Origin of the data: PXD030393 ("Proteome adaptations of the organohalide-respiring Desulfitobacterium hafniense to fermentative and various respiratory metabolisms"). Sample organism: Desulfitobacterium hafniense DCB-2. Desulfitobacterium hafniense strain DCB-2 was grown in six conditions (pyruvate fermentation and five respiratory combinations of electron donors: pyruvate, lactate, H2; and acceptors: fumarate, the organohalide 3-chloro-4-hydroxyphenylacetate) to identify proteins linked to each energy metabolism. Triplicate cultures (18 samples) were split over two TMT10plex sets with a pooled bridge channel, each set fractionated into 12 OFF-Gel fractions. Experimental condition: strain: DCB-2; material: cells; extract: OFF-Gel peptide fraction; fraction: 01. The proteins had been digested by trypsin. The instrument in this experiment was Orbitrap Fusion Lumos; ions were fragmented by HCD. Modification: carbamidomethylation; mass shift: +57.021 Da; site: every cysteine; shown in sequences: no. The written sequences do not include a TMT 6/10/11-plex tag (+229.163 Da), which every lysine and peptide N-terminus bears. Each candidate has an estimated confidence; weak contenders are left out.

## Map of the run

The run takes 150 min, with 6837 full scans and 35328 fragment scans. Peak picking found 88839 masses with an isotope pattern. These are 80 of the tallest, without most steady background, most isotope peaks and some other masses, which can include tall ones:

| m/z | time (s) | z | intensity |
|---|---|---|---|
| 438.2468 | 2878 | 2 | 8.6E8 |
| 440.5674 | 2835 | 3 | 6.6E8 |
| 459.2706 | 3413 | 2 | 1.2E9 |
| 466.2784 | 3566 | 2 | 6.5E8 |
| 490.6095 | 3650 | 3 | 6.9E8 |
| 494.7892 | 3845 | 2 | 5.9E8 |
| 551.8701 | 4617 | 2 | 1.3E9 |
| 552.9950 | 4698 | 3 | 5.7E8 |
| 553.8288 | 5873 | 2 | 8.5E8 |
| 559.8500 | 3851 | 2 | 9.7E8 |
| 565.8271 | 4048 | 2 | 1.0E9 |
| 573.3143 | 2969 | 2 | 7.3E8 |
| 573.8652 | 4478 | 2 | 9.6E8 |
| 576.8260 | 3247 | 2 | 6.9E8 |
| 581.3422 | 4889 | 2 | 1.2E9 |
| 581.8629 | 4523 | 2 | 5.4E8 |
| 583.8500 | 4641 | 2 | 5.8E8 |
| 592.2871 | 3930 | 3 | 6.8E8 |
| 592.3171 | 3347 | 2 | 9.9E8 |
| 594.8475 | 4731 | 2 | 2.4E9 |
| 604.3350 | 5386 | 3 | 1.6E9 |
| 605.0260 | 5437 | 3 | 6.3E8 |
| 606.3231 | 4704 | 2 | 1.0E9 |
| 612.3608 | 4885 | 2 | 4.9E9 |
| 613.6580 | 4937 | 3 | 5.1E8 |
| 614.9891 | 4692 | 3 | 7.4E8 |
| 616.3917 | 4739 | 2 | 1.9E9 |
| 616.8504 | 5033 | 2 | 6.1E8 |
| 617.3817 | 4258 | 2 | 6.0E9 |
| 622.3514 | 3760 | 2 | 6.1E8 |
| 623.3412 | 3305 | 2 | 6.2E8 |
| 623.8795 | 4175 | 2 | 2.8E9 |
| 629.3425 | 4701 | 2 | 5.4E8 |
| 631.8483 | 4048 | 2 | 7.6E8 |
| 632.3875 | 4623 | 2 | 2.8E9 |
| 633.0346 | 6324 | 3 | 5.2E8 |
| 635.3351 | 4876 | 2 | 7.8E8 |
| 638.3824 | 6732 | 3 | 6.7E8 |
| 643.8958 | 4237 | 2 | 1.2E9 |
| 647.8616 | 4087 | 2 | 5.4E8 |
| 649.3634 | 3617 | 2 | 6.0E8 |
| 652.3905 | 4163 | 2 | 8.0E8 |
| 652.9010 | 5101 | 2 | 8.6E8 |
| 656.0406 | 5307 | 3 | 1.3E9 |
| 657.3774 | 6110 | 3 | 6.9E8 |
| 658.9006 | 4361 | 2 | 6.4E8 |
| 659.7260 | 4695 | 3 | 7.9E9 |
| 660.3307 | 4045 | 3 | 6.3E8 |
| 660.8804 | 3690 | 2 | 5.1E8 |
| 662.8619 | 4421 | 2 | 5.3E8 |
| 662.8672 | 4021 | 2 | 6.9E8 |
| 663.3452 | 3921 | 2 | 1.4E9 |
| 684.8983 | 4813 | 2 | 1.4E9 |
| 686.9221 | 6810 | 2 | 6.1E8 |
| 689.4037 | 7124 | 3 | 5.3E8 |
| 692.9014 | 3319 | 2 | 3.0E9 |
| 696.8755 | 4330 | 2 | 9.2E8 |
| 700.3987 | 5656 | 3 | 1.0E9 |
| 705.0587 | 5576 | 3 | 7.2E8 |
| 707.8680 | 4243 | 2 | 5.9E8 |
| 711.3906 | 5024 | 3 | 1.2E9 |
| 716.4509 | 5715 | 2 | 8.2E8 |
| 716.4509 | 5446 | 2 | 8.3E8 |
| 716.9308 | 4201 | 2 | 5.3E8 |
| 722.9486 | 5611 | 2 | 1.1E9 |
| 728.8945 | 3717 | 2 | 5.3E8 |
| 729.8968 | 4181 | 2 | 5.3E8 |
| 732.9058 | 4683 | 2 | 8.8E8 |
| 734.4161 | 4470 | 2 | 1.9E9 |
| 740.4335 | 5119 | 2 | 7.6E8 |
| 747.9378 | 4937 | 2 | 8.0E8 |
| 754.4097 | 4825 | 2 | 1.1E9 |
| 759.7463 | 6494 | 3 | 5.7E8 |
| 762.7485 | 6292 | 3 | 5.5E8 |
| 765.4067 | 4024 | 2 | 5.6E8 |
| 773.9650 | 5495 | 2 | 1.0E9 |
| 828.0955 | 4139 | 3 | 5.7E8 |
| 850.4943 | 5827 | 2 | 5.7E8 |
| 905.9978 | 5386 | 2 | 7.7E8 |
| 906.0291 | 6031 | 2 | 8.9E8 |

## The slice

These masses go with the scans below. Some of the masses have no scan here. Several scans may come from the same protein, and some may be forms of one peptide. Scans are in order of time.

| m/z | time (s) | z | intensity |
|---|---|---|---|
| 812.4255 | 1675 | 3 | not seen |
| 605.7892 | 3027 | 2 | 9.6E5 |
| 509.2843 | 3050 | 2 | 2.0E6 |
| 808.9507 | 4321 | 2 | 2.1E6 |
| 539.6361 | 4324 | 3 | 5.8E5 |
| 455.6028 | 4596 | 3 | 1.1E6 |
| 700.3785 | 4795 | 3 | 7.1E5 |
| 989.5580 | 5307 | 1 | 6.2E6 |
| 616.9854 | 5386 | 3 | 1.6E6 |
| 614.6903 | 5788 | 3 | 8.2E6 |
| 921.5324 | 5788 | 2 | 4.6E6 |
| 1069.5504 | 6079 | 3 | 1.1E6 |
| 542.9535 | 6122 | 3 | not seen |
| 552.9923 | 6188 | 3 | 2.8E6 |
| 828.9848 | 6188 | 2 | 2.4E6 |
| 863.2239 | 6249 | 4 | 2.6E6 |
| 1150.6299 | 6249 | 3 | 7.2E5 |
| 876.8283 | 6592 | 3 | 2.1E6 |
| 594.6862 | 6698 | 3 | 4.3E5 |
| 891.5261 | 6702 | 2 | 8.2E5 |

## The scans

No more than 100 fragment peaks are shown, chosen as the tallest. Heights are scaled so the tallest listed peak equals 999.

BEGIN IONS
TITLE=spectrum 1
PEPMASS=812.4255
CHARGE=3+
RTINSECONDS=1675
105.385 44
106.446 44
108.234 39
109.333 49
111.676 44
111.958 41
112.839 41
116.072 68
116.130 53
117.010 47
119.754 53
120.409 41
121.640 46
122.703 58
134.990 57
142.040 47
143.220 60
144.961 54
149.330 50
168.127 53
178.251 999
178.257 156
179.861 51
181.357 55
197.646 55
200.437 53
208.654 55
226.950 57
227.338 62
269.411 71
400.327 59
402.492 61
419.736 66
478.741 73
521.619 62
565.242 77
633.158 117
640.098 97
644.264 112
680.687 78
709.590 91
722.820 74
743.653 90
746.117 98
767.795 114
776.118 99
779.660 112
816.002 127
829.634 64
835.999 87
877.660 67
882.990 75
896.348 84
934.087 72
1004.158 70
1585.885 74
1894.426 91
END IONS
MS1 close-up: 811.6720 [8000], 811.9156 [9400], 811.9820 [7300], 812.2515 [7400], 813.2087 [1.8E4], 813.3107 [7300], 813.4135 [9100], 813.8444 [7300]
Match: not identified

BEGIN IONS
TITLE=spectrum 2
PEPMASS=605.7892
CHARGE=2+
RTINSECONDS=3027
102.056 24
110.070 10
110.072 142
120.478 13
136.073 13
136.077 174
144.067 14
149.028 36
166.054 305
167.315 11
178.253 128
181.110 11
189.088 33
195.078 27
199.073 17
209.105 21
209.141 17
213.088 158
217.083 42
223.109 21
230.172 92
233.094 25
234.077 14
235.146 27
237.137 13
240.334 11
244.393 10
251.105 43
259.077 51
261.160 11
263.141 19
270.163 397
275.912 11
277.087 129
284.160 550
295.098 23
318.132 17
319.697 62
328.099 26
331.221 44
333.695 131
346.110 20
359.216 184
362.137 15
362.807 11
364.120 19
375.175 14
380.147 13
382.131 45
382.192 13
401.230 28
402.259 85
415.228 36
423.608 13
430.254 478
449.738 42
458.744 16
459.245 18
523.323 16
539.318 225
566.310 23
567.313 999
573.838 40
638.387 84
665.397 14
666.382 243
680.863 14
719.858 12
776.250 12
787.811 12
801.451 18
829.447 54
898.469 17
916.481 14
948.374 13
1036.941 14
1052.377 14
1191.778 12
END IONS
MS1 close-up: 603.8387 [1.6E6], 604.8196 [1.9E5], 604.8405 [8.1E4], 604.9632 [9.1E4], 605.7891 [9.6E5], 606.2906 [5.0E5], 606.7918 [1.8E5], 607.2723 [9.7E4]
Match: unidentified

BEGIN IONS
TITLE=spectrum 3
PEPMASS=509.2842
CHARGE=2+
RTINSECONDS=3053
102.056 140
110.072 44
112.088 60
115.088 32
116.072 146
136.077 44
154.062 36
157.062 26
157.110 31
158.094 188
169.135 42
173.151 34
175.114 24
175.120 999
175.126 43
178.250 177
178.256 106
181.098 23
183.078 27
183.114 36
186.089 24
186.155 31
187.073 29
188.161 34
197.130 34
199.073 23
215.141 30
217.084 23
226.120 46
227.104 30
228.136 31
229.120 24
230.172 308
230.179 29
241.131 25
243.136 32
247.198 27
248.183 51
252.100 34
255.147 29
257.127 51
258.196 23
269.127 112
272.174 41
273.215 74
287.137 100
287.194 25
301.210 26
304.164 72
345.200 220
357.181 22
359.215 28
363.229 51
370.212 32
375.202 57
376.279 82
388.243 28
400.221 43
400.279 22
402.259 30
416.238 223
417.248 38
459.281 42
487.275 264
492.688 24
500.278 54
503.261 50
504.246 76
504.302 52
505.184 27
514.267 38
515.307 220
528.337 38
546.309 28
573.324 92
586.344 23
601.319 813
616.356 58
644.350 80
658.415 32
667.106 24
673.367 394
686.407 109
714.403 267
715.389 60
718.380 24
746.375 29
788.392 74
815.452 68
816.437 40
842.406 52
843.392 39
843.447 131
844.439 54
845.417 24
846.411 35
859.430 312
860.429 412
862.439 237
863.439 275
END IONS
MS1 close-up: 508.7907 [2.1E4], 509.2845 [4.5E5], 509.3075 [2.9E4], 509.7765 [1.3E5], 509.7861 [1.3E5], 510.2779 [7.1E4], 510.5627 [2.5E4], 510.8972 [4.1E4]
Match: DAANLER 0.98
From: VanW family protein (Dhaf_4437, B8FVP0)
Fragment matches: 175.120 y(1), 304.164 y(2), 417.248 y(3), 673.367 y(6), 345.200 b(1), 416.238 b(2), 487.275 b(3), 601.319 b(4), 714.403 b(5), 843.447 b(6), 157.110 y(1)-H2O, 158.094 y(1)-NH3, 287.137 y(2)-NH3, 400.221 y(3)-NH3, 514.267 y(4)-NH3, 388.243 a(2), 459.281 a(3), 573.324 a(4), 686.407 a(5), 815.452 a(6), 500.278 p-H2O++, 186.089 internal-AN, 215.141 internal-LE-CO, 228.136 internal-NL, 243.136 internal-LE, 257.127 internal-AAN, 357.181 internal-NLE, 370.212 internal-AANL, 102.056 imm. E, 112.088 imm. R-NH3, 230.172 cleaved tag

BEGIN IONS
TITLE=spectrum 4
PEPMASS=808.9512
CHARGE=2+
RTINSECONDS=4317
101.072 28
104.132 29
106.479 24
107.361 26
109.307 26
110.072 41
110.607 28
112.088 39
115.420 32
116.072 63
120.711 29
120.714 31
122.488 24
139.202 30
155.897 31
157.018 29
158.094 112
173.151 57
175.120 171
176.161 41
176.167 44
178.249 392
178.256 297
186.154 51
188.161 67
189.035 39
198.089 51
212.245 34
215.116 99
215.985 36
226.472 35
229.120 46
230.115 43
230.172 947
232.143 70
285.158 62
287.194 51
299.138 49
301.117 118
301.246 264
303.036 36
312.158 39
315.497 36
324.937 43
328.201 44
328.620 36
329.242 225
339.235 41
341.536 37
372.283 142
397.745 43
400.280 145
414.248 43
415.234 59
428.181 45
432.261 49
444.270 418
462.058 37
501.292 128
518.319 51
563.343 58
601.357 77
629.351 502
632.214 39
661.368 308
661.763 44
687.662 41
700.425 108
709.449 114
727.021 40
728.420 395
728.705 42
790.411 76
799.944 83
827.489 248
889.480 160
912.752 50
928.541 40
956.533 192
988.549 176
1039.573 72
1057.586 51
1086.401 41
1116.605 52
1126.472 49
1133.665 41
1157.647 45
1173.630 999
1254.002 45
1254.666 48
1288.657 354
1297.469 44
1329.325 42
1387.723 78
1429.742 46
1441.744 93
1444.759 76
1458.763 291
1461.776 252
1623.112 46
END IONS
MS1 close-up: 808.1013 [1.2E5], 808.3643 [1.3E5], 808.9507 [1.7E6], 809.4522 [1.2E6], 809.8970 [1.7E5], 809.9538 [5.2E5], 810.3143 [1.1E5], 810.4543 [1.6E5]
Match: VN[+0.9840]GQVVETQSLGR 0.99
From: VanW family protein (Dhaf_4437, B8FVP0)
Fragment matches: 175.120 y(1), 232.143 y(2), 432.261 y(4), 661.368 y(6), 790.411 y(7), 889.480 y(8), 988.549 y(9), 1116.605 y(10), 1173.630 y(11), 1288.657 y(12), 329.242 b(1), 444.270 b(2), 501.292 b(3), 629.351 b(4), 728.420 b(5), 827.489 b(6), 956.533 b(7), 1057.586 b(8), 158.094 y(1)-NH3, 215.116 y(2)-NH3, 328.201 y(3)-NH3, 414.248 y(4)-H2O, 415.234 y(4)-NH3, 1039.573 b(8)-H2O, 1254.666 b(10)-H2O, 301.246 a(1), 601.357 a(4), 700.425 a(5), 928.541 a(7), 799.944 p-H2O++, 229.120 internal-VE, 230.115 internal-TQ, 285.158 internal-GQV, 301.117 internal-N[+0.9840]GQ, 101.072 imm. Q, 112.088 imm. R-NH3, 230.172 cleaved tag

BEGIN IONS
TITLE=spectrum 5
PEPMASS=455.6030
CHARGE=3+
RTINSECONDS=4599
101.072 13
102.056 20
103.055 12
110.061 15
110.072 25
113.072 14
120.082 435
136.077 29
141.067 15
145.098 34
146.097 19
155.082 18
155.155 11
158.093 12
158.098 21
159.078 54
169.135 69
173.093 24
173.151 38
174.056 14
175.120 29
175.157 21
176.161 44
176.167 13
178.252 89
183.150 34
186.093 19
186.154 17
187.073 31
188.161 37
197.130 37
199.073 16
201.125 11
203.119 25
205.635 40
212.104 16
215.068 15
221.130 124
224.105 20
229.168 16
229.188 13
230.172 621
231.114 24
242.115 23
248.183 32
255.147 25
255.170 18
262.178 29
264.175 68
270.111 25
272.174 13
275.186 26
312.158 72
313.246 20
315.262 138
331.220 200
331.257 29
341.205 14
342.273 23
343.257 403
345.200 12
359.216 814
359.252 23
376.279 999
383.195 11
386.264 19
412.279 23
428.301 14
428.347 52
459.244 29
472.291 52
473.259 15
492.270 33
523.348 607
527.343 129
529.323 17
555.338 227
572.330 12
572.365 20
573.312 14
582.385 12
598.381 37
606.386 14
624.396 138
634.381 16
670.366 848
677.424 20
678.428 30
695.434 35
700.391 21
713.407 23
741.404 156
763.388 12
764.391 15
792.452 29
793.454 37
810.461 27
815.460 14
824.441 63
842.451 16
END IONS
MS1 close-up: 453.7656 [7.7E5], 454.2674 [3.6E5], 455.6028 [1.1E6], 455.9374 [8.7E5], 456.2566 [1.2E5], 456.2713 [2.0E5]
Match: EPVDATFK 0.99
From: VanW family protein (Dhaf_4437, B8FVP0)
Fragment matches: 376.279 y(1), 523.348 y(2), 262.178 y(2)++, 624.396 y(3), 695.434 y(4), 810.461 y(5), 359.216 b(1), 555.338 b(3), 670.366 b(4), 741.404 b(5), 842.451 b(6), 359.252 y(1)-NH3, 606.386 y(3)-H2O, 677.424 y(4)-H2O, 792.452 y(5)-H2O, 824.441 b(6)-H2O, 331.220 a(1), 527.343 a(3), 713.407 a(5), 145.098 internal-AT-CO, 155.082 internal-AT-H2O, 159.078 internal-DA-CO, 169.135 internal-PV-CO, 173.093 internal-AT, 187.073 internal-DA, 197.130 internal-PV, 312.158 internal-PVD, 383.195 internal-PVDA, 102.056 imm. E, 120.082 imm. F, 230.172 cleaved tag

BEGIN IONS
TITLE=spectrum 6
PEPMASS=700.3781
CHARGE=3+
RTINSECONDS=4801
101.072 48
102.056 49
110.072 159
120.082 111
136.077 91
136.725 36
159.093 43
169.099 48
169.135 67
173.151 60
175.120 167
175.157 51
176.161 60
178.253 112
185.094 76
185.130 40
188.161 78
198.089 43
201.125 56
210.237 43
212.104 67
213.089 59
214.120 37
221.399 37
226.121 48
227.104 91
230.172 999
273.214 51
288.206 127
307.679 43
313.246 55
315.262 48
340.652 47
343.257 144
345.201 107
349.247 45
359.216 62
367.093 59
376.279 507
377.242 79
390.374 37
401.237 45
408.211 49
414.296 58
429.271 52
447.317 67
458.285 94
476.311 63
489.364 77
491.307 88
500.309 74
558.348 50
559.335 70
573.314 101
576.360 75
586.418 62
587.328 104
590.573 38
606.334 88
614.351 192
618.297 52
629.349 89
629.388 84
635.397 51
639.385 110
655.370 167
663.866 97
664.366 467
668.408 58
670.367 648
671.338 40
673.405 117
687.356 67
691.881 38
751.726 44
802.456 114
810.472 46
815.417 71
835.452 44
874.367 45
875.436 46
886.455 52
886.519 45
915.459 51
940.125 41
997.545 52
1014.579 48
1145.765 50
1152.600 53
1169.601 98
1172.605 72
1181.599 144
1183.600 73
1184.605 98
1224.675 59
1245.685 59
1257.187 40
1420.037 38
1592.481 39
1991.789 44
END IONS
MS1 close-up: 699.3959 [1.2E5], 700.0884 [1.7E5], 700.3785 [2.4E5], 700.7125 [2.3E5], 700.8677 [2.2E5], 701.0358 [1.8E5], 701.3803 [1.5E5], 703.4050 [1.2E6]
Match: IDDNQAQAQNVAISLNR 0.90
From: DUF4179 domain-containing protein (Dhaf_2114, B8FS12)
Fragment matches: 175.120 y(1), 673.405 y(6), 886.519 y(8), 1014.579 y(9), 343.257 b(1), 458.285 b(2), 573.314 b(3), 687.356 b(4), 815.417 b(5), 886.455 b(6), 997.545 y(9)-NH3, 315.262 a(1), 101.072 imm. Q, 230.172 cleaved tag

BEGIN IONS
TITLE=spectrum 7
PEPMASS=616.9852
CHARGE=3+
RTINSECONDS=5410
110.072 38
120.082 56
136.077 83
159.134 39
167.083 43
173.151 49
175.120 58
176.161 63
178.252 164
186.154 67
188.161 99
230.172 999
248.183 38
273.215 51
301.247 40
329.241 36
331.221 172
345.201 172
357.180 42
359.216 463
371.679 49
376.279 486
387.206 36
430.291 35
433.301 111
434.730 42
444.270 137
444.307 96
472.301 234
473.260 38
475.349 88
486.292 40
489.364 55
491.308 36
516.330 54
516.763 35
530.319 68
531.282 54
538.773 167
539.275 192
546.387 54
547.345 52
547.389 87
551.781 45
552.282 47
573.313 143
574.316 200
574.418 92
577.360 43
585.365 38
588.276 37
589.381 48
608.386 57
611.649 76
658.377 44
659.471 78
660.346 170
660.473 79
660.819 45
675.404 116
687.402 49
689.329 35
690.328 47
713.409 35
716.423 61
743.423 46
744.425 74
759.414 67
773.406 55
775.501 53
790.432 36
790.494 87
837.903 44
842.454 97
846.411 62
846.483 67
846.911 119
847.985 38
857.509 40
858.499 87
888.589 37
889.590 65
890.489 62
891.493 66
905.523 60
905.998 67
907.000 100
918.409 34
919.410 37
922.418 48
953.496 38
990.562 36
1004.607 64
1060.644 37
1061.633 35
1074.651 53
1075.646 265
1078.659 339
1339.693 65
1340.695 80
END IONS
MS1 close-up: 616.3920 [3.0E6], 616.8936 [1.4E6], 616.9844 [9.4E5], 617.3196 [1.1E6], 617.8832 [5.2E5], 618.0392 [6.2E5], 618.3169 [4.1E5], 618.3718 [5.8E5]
Match: none found

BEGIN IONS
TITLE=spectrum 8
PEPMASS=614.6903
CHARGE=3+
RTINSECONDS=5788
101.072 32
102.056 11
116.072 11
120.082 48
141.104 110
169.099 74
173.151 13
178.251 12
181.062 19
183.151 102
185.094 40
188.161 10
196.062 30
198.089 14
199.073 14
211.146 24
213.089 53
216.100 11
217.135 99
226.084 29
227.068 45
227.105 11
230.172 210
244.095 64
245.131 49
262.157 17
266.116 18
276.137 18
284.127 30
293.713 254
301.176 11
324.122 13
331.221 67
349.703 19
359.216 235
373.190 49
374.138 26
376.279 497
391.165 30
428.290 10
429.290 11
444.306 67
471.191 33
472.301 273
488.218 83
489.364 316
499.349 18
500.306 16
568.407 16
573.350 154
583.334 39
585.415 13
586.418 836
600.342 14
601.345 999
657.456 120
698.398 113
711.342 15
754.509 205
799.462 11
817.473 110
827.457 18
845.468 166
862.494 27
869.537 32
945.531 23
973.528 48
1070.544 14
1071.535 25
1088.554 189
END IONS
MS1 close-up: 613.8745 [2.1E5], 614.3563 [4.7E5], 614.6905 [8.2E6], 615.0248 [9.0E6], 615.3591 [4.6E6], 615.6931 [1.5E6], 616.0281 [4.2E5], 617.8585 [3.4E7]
Match: ELEPFQDPAPLK 0.99
From: VanW family protein (Dhaf_4437, B8FVP0)
Fragment matches: 376.279 y(1), 489.364 y(2), 586.418 y(3), 293.713 y(3)++, 657.456 y(4), 754.509 y(5), 869.537 y(6), 359.216 b(1), 472.301 b(2), 601.345 b(3), 698.398 b(4), 845.468 b(5), 973.528 b(6), 1088.554 b(7), 568.407 y(3)-H2O, 583.334 b(3)-H2O, 827.457 b(5)-H2O, 1070.544 b(7)-H2O, 1071.535 b(7)-NH3, 331.221 a(1), 444.306 a(2), 573.350 a(3), 817.473 a(5), 945.531 a(6), 141.104 internal-PA-CO, 169.099 internal-PA, 183.151 internal-PL-CO, 185.094 internal-DP-CO, 211.146 internal-PL, 213.089 internal-DP, 216.100 internal-QD-CO, 217.135 internal-PF-CO, 227.105 internal-EP, 244.095 internal-QD, 245.131 internal-PF, 276.137 internal-FQ, 284.127 internal-DPA, 373.190 internal-PFQ, 391.165 internal-FQD, 488.218 internal-PFQD, 101.072 imm. Q, 102.056 imm. E, 120.082 imm. F, 230.172 cleaved tag

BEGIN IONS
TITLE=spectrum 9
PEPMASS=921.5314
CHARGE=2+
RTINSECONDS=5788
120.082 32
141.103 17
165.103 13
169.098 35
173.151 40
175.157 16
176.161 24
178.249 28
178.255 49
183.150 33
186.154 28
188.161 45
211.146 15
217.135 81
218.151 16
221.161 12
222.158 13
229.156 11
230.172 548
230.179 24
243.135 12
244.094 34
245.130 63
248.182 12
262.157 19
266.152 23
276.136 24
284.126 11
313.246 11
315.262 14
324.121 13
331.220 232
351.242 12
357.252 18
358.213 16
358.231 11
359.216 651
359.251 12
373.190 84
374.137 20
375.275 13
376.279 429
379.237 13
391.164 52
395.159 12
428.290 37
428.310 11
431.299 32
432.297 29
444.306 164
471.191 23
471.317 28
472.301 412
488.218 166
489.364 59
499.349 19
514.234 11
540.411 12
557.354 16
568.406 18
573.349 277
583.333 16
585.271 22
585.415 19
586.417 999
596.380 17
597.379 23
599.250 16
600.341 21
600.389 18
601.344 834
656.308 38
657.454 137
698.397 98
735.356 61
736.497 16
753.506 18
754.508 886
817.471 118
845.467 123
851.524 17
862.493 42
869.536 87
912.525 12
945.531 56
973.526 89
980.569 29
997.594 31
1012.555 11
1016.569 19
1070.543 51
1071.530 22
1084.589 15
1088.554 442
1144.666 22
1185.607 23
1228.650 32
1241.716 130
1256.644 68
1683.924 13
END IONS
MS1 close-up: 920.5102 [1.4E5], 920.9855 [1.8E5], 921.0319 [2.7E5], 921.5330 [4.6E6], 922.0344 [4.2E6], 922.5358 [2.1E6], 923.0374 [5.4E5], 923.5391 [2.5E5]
Same neutral mass as scan 8, at another charge and at about the same time. Shared peaks include that scan's b(6), b(7), y(1), y(2), y(3), y(4), y(5) and y(6).
Match: ELEPFQDPAPLK 0.99
From: VanW family protein (Dhaf_4437, B8FVP0)
Fragment matches: 376.279 y(1), 489.364 y(2), 586.417 y(3), 657.454 y(4), 754.508 y(5), 869.536 y(6), 997.594 y(7), 1144.666 y(8), 1241.716 y(9), 359.216 b(1), 472.301 b(2), 601.344 b(3), 698.397 b(4), 845.467 b(5), 973.526 b(6), 1088.554 b(7), 1185.607 b(8), 1256.644 b(9), 359.251 y(1)-NH3, 568.406 y(3)-H2O, 851.524 y(6)-H2O, 980.569 y(7)-NH3, 583.333 b(3)-H2O, 1070.543 b(7)-H2O, 1071.530 b(7)-NH3, 331.220 a(1), 444.306 a(2), 573.349 a(3), 817.471 a(5), 945.531 a(6), 1228.650 a(9), 912.525 p-H2O++, 141.103 internal-PA-CO, 169.098 internal-PA, 183.150 internal-PL-CO, 211.146 internal-PL, 217.135 internal-PF-CO, 243.135 internal-LE, 244.094 internal-QD, 245.130 internal-PF, 266.152 internal-PAP, 276.136 internal-FQ, 284.126 internal-DPA, 373.190 internal-PFQ, 379.237 internal-PAPL, 391.164 internal-FQD, 488.218 internal-PFQD, 585.271 internal-PFQDP, 656.308 internal-PFQDPA, 120.082 imm. F, 230.172 cleaved tag

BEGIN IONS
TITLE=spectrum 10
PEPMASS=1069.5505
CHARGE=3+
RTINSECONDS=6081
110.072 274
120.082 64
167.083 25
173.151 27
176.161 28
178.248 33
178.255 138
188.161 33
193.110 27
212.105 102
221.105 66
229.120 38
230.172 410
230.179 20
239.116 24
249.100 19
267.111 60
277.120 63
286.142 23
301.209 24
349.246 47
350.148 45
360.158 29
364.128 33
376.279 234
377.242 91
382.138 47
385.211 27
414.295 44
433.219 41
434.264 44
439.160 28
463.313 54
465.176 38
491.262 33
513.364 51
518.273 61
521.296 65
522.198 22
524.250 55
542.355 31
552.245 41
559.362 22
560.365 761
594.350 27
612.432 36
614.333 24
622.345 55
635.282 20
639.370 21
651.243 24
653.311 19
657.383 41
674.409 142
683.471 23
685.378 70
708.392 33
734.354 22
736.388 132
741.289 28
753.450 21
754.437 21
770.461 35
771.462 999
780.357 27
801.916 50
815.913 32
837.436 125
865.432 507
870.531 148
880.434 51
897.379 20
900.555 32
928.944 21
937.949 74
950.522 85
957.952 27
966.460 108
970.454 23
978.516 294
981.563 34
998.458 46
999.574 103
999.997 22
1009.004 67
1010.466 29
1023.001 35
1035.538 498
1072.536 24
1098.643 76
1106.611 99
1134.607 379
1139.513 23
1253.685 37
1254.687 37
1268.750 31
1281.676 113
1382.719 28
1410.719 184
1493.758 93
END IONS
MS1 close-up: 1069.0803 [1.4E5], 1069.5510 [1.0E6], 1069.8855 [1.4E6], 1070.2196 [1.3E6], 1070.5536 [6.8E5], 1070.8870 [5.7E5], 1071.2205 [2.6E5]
Match: FGSTNEIGVFEM[+15.9949]HEDGLVEVPNPSK 0.99
From: DNA repair protein RadA (radA, B8G1T4)
Fragment matches: 376.279 y(1), 463.313 y(2), 560.365 y(3), 674.409 y(4), 771.462 y(5), 870.531 y(6), 999.574 y(7), 1098.643 y(8), 1268.750 y(10), 377.242 b(1), 434.264 b(2), 521.296 b(3), 622.345 b(4), 736.388 b(5), 865.432 b(6), 978.516 b(7), 1035.538 b(8), 1134.607 b(9), 1281.676 b(10), 1410.719 b(11), 998.458 b(16)++, 542.355 y(3)-H2O, 657.383 y(4)-NH3, 753.450 y(5)-H2O, 754.437 y(5)-NH3, 981.563 y(7)-H2O, 1493.758 b(12)-CH4SO, 349.246 a(1), 594.350 a(4), 708.392 a(5), 837.436 a(6), 950.522 a(7), 1106.611 a(9), 1253.685 a(10), 1382.719 a(11), 212.105 internal-PN, 229.120 internal-VE, 239.116 internal-HE-CO, 249.100 internal-HE-H2O, 267.111 internal-HE, 277.120 internal-FE, 286.142 internal-DGL, 364.128 internal-HED-H2O, 382.138 internal-HED, 385.211 internal-DGLV, 439.160 internal-HEDG, 110.072 imm. H, 120.082 imm. F, 230.172 cleaved tag, 1254.687 a(10) isotope

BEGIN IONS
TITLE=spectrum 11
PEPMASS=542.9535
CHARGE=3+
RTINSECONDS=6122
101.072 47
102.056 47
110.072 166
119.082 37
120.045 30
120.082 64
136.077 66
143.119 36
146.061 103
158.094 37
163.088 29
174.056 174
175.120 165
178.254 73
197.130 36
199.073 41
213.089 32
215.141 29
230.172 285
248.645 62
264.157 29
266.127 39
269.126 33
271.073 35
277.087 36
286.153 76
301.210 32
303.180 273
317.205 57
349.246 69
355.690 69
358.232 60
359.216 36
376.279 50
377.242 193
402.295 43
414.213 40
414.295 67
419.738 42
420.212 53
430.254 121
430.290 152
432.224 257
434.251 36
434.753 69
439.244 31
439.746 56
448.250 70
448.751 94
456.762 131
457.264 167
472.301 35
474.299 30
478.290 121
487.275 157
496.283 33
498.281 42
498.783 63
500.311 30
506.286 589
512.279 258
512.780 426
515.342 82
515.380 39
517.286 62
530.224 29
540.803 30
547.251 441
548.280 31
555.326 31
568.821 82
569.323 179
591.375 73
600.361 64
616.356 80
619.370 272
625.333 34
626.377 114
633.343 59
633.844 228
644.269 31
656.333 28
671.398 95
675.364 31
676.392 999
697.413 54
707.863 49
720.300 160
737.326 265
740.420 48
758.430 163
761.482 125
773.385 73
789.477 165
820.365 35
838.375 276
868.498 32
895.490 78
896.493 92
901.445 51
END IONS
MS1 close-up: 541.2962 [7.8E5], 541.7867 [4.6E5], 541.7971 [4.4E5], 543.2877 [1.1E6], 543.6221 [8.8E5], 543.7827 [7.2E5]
Match: FELGLTW[+3.9949]DEQR 0.90
From: VanW family protein (Dhaf_4437, B8FVP0)
Fragment matches: 175.120 y(1), 303.180 y(2), 432.224 y(3), 547.251 y(4), 737.326 y(5), 838.375 y(6), 377.242 b(1), 506.286 b(2), 619.370 b(3), 676.392 b(4), 789.477 b(5), 158.094 y(1)-NH3, 286.153 y(2)-NH3, 414.213 y(3)-H2O, 530.224 y(4)-NH3, 720.300 y(5)-NH3, 820.365 y(6)-H2O, 349.246 a(1), 478.290 a(2), 591.375 a(3), 761.482 a(5), 197.130 internal-LT-H2O, 215.141 internal-LT, 101.072 imm. Q, 102.056 imm. E, 120.082 imm. F, 230.172 cleaved tag

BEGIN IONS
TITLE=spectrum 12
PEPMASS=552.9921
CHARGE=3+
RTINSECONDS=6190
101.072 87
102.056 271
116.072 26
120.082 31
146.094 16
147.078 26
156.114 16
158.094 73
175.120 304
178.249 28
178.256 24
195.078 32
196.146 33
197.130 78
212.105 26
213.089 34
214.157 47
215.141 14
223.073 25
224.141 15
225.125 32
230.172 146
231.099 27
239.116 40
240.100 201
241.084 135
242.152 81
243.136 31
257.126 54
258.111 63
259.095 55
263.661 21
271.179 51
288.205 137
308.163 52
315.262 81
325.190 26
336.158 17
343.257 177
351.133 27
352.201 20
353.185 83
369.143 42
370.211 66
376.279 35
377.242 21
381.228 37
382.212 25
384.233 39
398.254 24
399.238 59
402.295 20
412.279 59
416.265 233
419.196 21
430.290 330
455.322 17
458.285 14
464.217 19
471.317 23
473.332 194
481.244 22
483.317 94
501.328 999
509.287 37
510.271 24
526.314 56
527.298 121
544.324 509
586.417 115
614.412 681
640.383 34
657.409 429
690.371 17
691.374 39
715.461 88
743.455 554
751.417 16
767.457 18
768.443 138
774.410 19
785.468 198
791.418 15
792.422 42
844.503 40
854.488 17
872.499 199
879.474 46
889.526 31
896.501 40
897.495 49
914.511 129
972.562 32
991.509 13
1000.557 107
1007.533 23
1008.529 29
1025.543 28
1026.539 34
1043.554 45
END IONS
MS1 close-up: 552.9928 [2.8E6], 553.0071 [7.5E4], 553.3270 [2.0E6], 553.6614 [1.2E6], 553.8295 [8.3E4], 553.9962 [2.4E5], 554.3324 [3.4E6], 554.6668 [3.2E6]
Match: ISALEEQLQQIR 0.99
From: Keratin, type I cytoskeletal 10 (KRT10, P13645, Homo sapiens) (or a close relative), a common contaminant
Fragment matches: 175.120 y(1), 288.205 y(2), 416.265 y(3), 544.324 y(4), 657.409 y(5), 785.468 y(6), 914.511 y(7), 1043.554 y(8), 343.257 b(1), 430.290 b(2), 501.328 b(3), 614.412 b(4), 743.455 b(5), 872.499 b(6), 1000.557 b(7), 158.094 y(1)-NH3, 271.179 y(2)-NH3, 398.254 y(3)-H2O, 399.238 y(3)-NH3, 526.314 y(4)-H2O, 527.298 y(4)-NH3, 640.383 y(5)-NH3, 768.443 y(6)-NH3, 896.501 y(7)-H2O, 1025.543 y(8)-H2O, 412.279 b(2)-H2O, 483.317 b(3)-H2O, 854.488 b(6)-H2O, 315.262 a(1), 402.295 a(2), 473.332 a(3), 586.417 a(4), 715.461 a(5), 844.503 a(6), 972.562 a(7), 214.157 internal-QL-CO, 215.141 internal-LE-CO, 225.125 internal-LE-H2O, 231.099 internal-EE-CO, 240.100 internal-EQ-H2O, 241.084 internal-EE-H2O, 242.152 internal-QL, 243.136 internal-LE, 257.126 internal-QQ, 258.111 internal-EQ, 259.095 internal-EE, 370.211 internal-QLQ, 101.072 imm. Q, 102.056 imm. E, 230.172 cleaved tag, 1026.539 y(8)-H2O isotope

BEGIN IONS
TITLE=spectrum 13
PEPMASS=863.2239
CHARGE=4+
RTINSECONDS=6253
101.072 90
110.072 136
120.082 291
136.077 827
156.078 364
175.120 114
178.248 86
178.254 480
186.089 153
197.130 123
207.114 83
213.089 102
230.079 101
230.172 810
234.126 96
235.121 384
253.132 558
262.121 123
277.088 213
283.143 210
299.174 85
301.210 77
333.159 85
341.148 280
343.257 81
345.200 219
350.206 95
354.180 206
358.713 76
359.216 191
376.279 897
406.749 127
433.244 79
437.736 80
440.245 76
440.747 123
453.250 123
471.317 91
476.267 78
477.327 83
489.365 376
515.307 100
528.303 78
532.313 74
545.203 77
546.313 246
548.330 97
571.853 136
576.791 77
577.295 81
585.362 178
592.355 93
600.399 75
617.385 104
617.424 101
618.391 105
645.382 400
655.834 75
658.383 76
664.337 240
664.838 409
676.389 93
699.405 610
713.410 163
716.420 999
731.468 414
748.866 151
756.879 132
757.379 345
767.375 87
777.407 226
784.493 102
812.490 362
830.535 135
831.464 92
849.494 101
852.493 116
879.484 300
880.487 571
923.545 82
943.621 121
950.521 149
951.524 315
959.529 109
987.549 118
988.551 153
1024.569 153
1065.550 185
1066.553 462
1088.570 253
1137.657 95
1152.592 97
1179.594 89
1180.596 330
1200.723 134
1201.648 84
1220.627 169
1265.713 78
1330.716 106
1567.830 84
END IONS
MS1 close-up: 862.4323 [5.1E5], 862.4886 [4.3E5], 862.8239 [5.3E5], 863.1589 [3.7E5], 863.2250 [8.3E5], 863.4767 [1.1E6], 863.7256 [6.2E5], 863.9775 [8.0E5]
Match: IGANNLM[+15.9949]EIQPDQPGQAVQADALVNQIK 0.99
From: VanW family protein (Dhaf_4437, B8FVP0)
Fragment matches: 376.279 y(1), 489.365 y(2), 617.424 y(3), 731.468 y(4), 830.535 y(5), 943.621 y(6), 1200.723 y(9), 343.257 b(1), 471.317 b(3), 585.362 b(4), 699.405 b(5), 812.490 b(6), 959.529 b(7), 1088.570 b(8), 1201.648 b(9), 600.399 y(3)-NH3, 592.355 y(9)-NH3++, 1024.569 b(8)-CH4SO, 1137.657 b(9)-CH4SO, 1265.713 b(10)-CH4SO, 784.493 a(6), 283.143 internal-QPG, 299.174 internal-QAV, 341.148 internal-QPD, 354.180 internal-PGQA, 453.250 internal-PGQAV, 101.072 imm. Q, 230.172 cleaved tag

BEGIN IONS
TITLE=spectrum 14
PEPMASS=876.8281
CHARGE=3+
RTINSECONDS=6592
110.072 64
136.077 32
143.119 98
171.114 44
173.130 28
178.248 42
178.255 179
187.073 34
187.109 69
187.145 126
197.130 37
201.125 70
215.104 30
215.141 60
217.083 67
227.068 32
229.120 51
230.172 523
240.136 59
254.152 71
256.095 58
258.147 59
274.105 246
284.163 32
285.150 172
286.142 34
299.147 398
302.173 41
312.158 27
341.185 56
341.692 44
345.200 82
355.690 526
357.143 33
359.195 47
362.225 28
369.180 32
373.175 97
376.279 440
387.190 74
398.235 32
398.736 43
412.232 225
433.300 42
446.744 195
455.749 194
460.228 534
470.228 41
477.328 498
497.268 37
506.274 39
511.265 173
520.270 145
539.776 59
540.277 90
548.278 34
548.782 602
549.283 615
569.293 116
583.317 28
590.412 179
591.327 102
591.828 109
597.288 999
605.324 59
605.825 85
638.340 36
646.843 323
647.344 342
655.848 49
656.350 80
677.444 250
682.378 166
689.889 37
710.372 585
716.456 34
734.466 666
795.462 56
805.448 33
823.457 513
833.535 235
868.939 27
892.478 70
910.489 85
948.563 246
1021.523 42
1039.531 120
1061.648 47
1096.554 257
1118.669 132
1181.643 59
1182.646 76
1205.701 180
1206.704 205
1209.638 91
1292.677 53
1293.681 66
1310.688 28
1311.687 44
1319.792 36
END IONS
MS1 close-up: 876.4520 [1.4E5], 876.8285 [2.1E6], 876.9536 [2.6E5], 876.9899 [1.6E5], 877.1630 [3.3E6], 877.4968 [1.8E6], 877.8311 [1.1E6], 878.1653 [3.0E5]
Match: DDHLLSEGITISGIDVGSLTK 0.99
From: VanW family protein (Dhaf_4437, B8FVP0)
Fragment matches: 376.279 y(1), 477.328 y(2), 590.412 y(3), 677.444 y(4), 734.466 y(5), 833.535 y(6), 948.563 y(7), 1061.648 y(8), 1118.669 y(9), 1205.701 y(10), 345.200 b(1), 460.228 b(2), 597.288 b(3), 299.147 b(3)++, 710.372 b(4), 355.690 b(4)++, 823.457 b(5), 412.232 b(5)++, 910.489 b(6), 455.749 b(6)++, 1039.531 b(7), 520.270 b(7)++, 1096.554 b(8), 548.782 b(8)++, 1209.638 b(9), 605.324 b(9)++, 1310.688 b(10), 655.848 b(10)++, 716.456 y(5)-H2O, 805.448 b(5)-H2O, 892.478 b(6)-H2O, 446.744 b(6)-H2O++, 1021.523 b(7)-H2O, 511.265 b(7)-H2O++, 539.776 b(8)-H2O++, 1292.677 b(10)-H2O, 646.843 b(10)-H2O++, 569.293 a(3), 682.378 a(4), 795.462 a(5), 1181.643 a(9), 143.119 internal-GI-CO, 171.114 internal-GI, 173.130 internal-LS-CO, 187.073 internal-EG, 187.109 internal-DV-CO, 187.145 internal-IT-CO, 197.130 internal-IT-H2O, 201.125 internal-LS, 215.104 internal-DV, 215.141 internal-IT, 217.083 internal-SE, 229.120 internal-ID, 240.136 internal-ISG-H2O, 256.095 internal-SEG-H2O, 258.147 internal-ISG, 274.105 internal-SEG, 284.163 internal-TIS-H2O, 286.142 internal-GID, 302.173 internal-TIS, 359.195 internal-TISG, 373.175 internal-SGID, 387.190 internal-LSEG, 110.072 imm. H, 230.172 cleaved tag, 549.283 b(8)++ isotope, 605.825 b(9)++ isotope, 647.344 b(10)-H2O++ isotope, 1182.646 a(9) isotope, 1206.704 y(10) isotope, 1293.681 b(10)-H2O isotope, 1311.687 b(10) isotope

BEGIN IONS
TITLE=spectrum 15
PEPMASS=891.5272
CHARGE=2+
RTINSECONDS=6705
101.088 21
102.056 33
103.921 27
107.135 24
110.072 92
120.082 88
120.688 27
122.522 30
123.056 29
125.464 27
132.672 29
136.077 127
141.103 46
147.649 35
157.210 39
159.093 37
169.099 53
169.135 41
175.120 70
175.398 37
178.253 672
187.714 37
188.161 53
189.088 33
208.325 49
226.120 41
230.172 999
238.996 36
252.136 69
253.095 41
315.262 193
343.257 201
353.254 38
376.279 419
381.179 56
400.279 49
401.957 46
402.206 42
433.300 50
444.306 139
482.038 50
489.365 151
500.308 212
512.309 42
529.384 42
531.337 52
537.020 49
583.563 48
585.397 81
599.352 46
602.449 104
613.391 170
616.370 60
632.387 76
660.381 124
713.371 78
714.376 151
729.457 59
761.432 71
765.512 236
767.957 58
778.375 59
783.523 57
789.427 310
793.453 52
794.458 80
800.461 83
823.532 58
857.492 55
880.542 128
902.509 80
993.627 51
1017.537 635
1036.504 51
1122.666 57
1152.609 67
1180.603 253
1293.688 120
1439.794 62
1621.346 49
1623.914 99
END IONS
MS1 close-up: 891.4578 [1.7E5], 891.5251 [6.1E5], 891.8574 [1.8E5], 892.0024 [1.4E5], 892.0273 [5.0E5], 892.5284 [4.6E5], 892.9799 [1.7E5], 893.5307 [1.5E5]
Match: LTSEEIDYLLK 0.99
From: Uncharacterized protein (Dhaf_0385, B8G1S9)
Fragment matches: 376.279 y(1), 489.365 y(2), 602.449 y(3), 765.512 y(4), 880.542 y(5), 993.627 y(6), 1122.666 y(7), 1439.794 y(10), 343.257 b(1), 444.306 b(2), 531.337 b(3), 660.381 b(4), 789.427 b(5), 902.509 b(6), 1017.537 b(7), 1180.603 b(8), 1293.688 b(9), 315.262 a(1), 632.387 a(4), 761.432 a(5), 1152.609 a(8), 189.088 internal-TS, 102.056 imm. E, 136.077 imm. Y, 230.172 cleaved tag

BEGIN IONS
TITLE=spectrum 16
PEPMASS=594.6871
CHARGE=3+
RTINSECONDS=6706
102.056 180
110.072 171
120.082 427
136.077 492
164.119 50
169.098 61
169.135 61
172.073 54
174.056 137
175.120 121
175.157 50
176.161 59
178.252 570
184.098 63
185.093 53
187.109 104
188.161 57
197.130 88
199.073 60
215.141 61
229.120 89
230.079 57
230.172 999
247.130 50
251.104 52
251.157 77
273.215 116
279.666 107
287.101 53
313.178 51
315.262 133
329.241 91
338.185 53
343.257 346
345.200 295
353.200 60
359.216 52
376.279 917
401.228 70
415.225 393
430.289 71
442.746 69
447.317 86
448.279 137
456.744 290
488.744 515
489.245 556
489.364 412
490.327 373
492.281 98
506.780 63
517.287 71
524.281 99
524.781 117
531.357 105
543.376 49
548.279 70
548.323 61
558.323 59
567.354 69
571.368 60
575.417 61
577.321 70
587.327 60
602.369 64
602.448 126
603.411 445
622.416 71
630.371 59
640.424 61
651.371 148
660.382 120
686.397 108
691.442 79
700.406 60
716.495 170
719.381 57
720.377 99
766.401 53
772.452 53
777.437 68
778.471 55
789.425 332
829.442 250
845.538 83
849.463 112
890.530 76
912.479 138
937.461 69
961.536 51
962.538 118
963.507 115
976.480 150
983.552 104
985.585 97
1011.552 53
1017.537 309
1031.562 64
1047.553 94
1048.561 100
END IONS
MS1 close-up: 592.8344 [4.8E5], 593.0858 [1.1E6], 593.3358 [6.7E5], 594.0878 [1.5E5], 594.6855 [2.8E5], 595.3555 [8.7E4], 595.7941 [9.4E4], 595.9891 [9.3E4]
Same neutral mass as scan 15, in a different charge state and at about the same time. The peaks in common include that scan's b(1), b(4), b(5), b(7), y(1), y(2) and y(3).
Match: LTSEEIDYLLK 0.99
From: Uncharacterized protein (Dhaf_0385, B8G1S9)
Fragment matches: 376.279 y(1), 489.364 y(2), 602.448 y(3), 343.257 b(1), 660.382 b(4), 789.425 b(5), 1017.537 b(7), 315.262 a(1), 102.056 imm. E, 136.077 imm. Y, 230.172 cleaved tag

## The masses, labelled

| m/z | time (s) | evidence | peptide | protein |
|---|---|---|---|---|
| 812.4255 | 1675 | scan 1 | unknown | - |
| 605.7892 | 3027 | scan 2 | unknown | - |
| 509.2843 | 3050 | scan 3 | DAANLER | VanW family protein (B8FVP0) |
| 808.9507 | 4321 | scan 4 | VN[+0.9840]GQVVETQSLGR | VanW family protein (B8FVP0) |
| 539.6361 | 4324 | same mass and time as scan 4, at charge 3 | VN[+0.9840]GQVVETQSLGR | VanW family protein (B8FVP0) |
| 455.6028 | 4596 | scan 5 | EPVDATFK | VanW family protein (B8FVP0) |
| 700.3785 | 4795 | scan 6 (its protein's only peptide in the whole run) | IDDNQAQAQNVAISLNR | DUF4179 domain-containing protein (B8FS12) (rests on one peptide) |
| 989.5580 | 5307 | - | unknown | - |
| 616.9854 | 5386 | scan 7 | unknown | - |
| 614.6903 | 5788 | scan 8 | ELEPFQDPAPLK | VanW family protein (B8FVP0) |
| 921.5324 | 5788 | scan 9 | ELEPFQDPAPLK | VanW family protein (B8FVP0) |
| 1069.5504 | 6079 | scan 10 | FGSTNEIGVFEM[+15.9949]HEDGLVEVPNPSK | radA |
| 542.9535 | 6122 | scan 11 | FELGLTW[+3.9949]DEQR | VanW family protein (B8FVP0) |
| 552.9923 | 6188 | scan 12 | ISALEEQLQQIR | KRT10 of Homo sapiens (or a close relative), a contaminant |
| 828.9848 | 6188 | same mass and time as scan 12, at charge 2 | ISALEEQLQQIR | KRT10 of Homo sapiens (or a close relative), a contaminant |
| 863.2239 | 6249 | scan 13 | IGANNLM[+15.9949]EIQPDQPGQAVQADALVNQIK | VanW family protein (B8FVP0) |
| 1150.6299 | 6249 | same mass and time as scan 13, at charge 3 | IGANNLM[+15.9949]EIQPDQPGQAVQADALVNQIK | VanW family protein (B8FVP0) |
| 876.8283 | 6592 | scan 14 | DDHLLSEGITISGIDVGSLTK | VanW family protein (B8FVP0) |
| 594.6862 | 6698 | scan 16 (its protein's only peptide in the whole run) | LTSEEIDYLLK | Uncharacterized protein (B8G1S9) (rests on one peptide) |
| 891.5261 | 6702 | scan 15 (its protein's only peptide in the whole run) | LTSEEIDYLLK | Uncharacterized protein (B8G1S9) (rests on one peptide) |

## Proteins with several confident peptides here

- Scans 3, 4, 5, 8, 9, 11, 13 and 14: 7 peptides of VanW family protein (Dhaf_4437, B8FVP0). These scans cover residues 32-52, 124-134, 149-196, 228-234 and 418-430 of its 503 residues.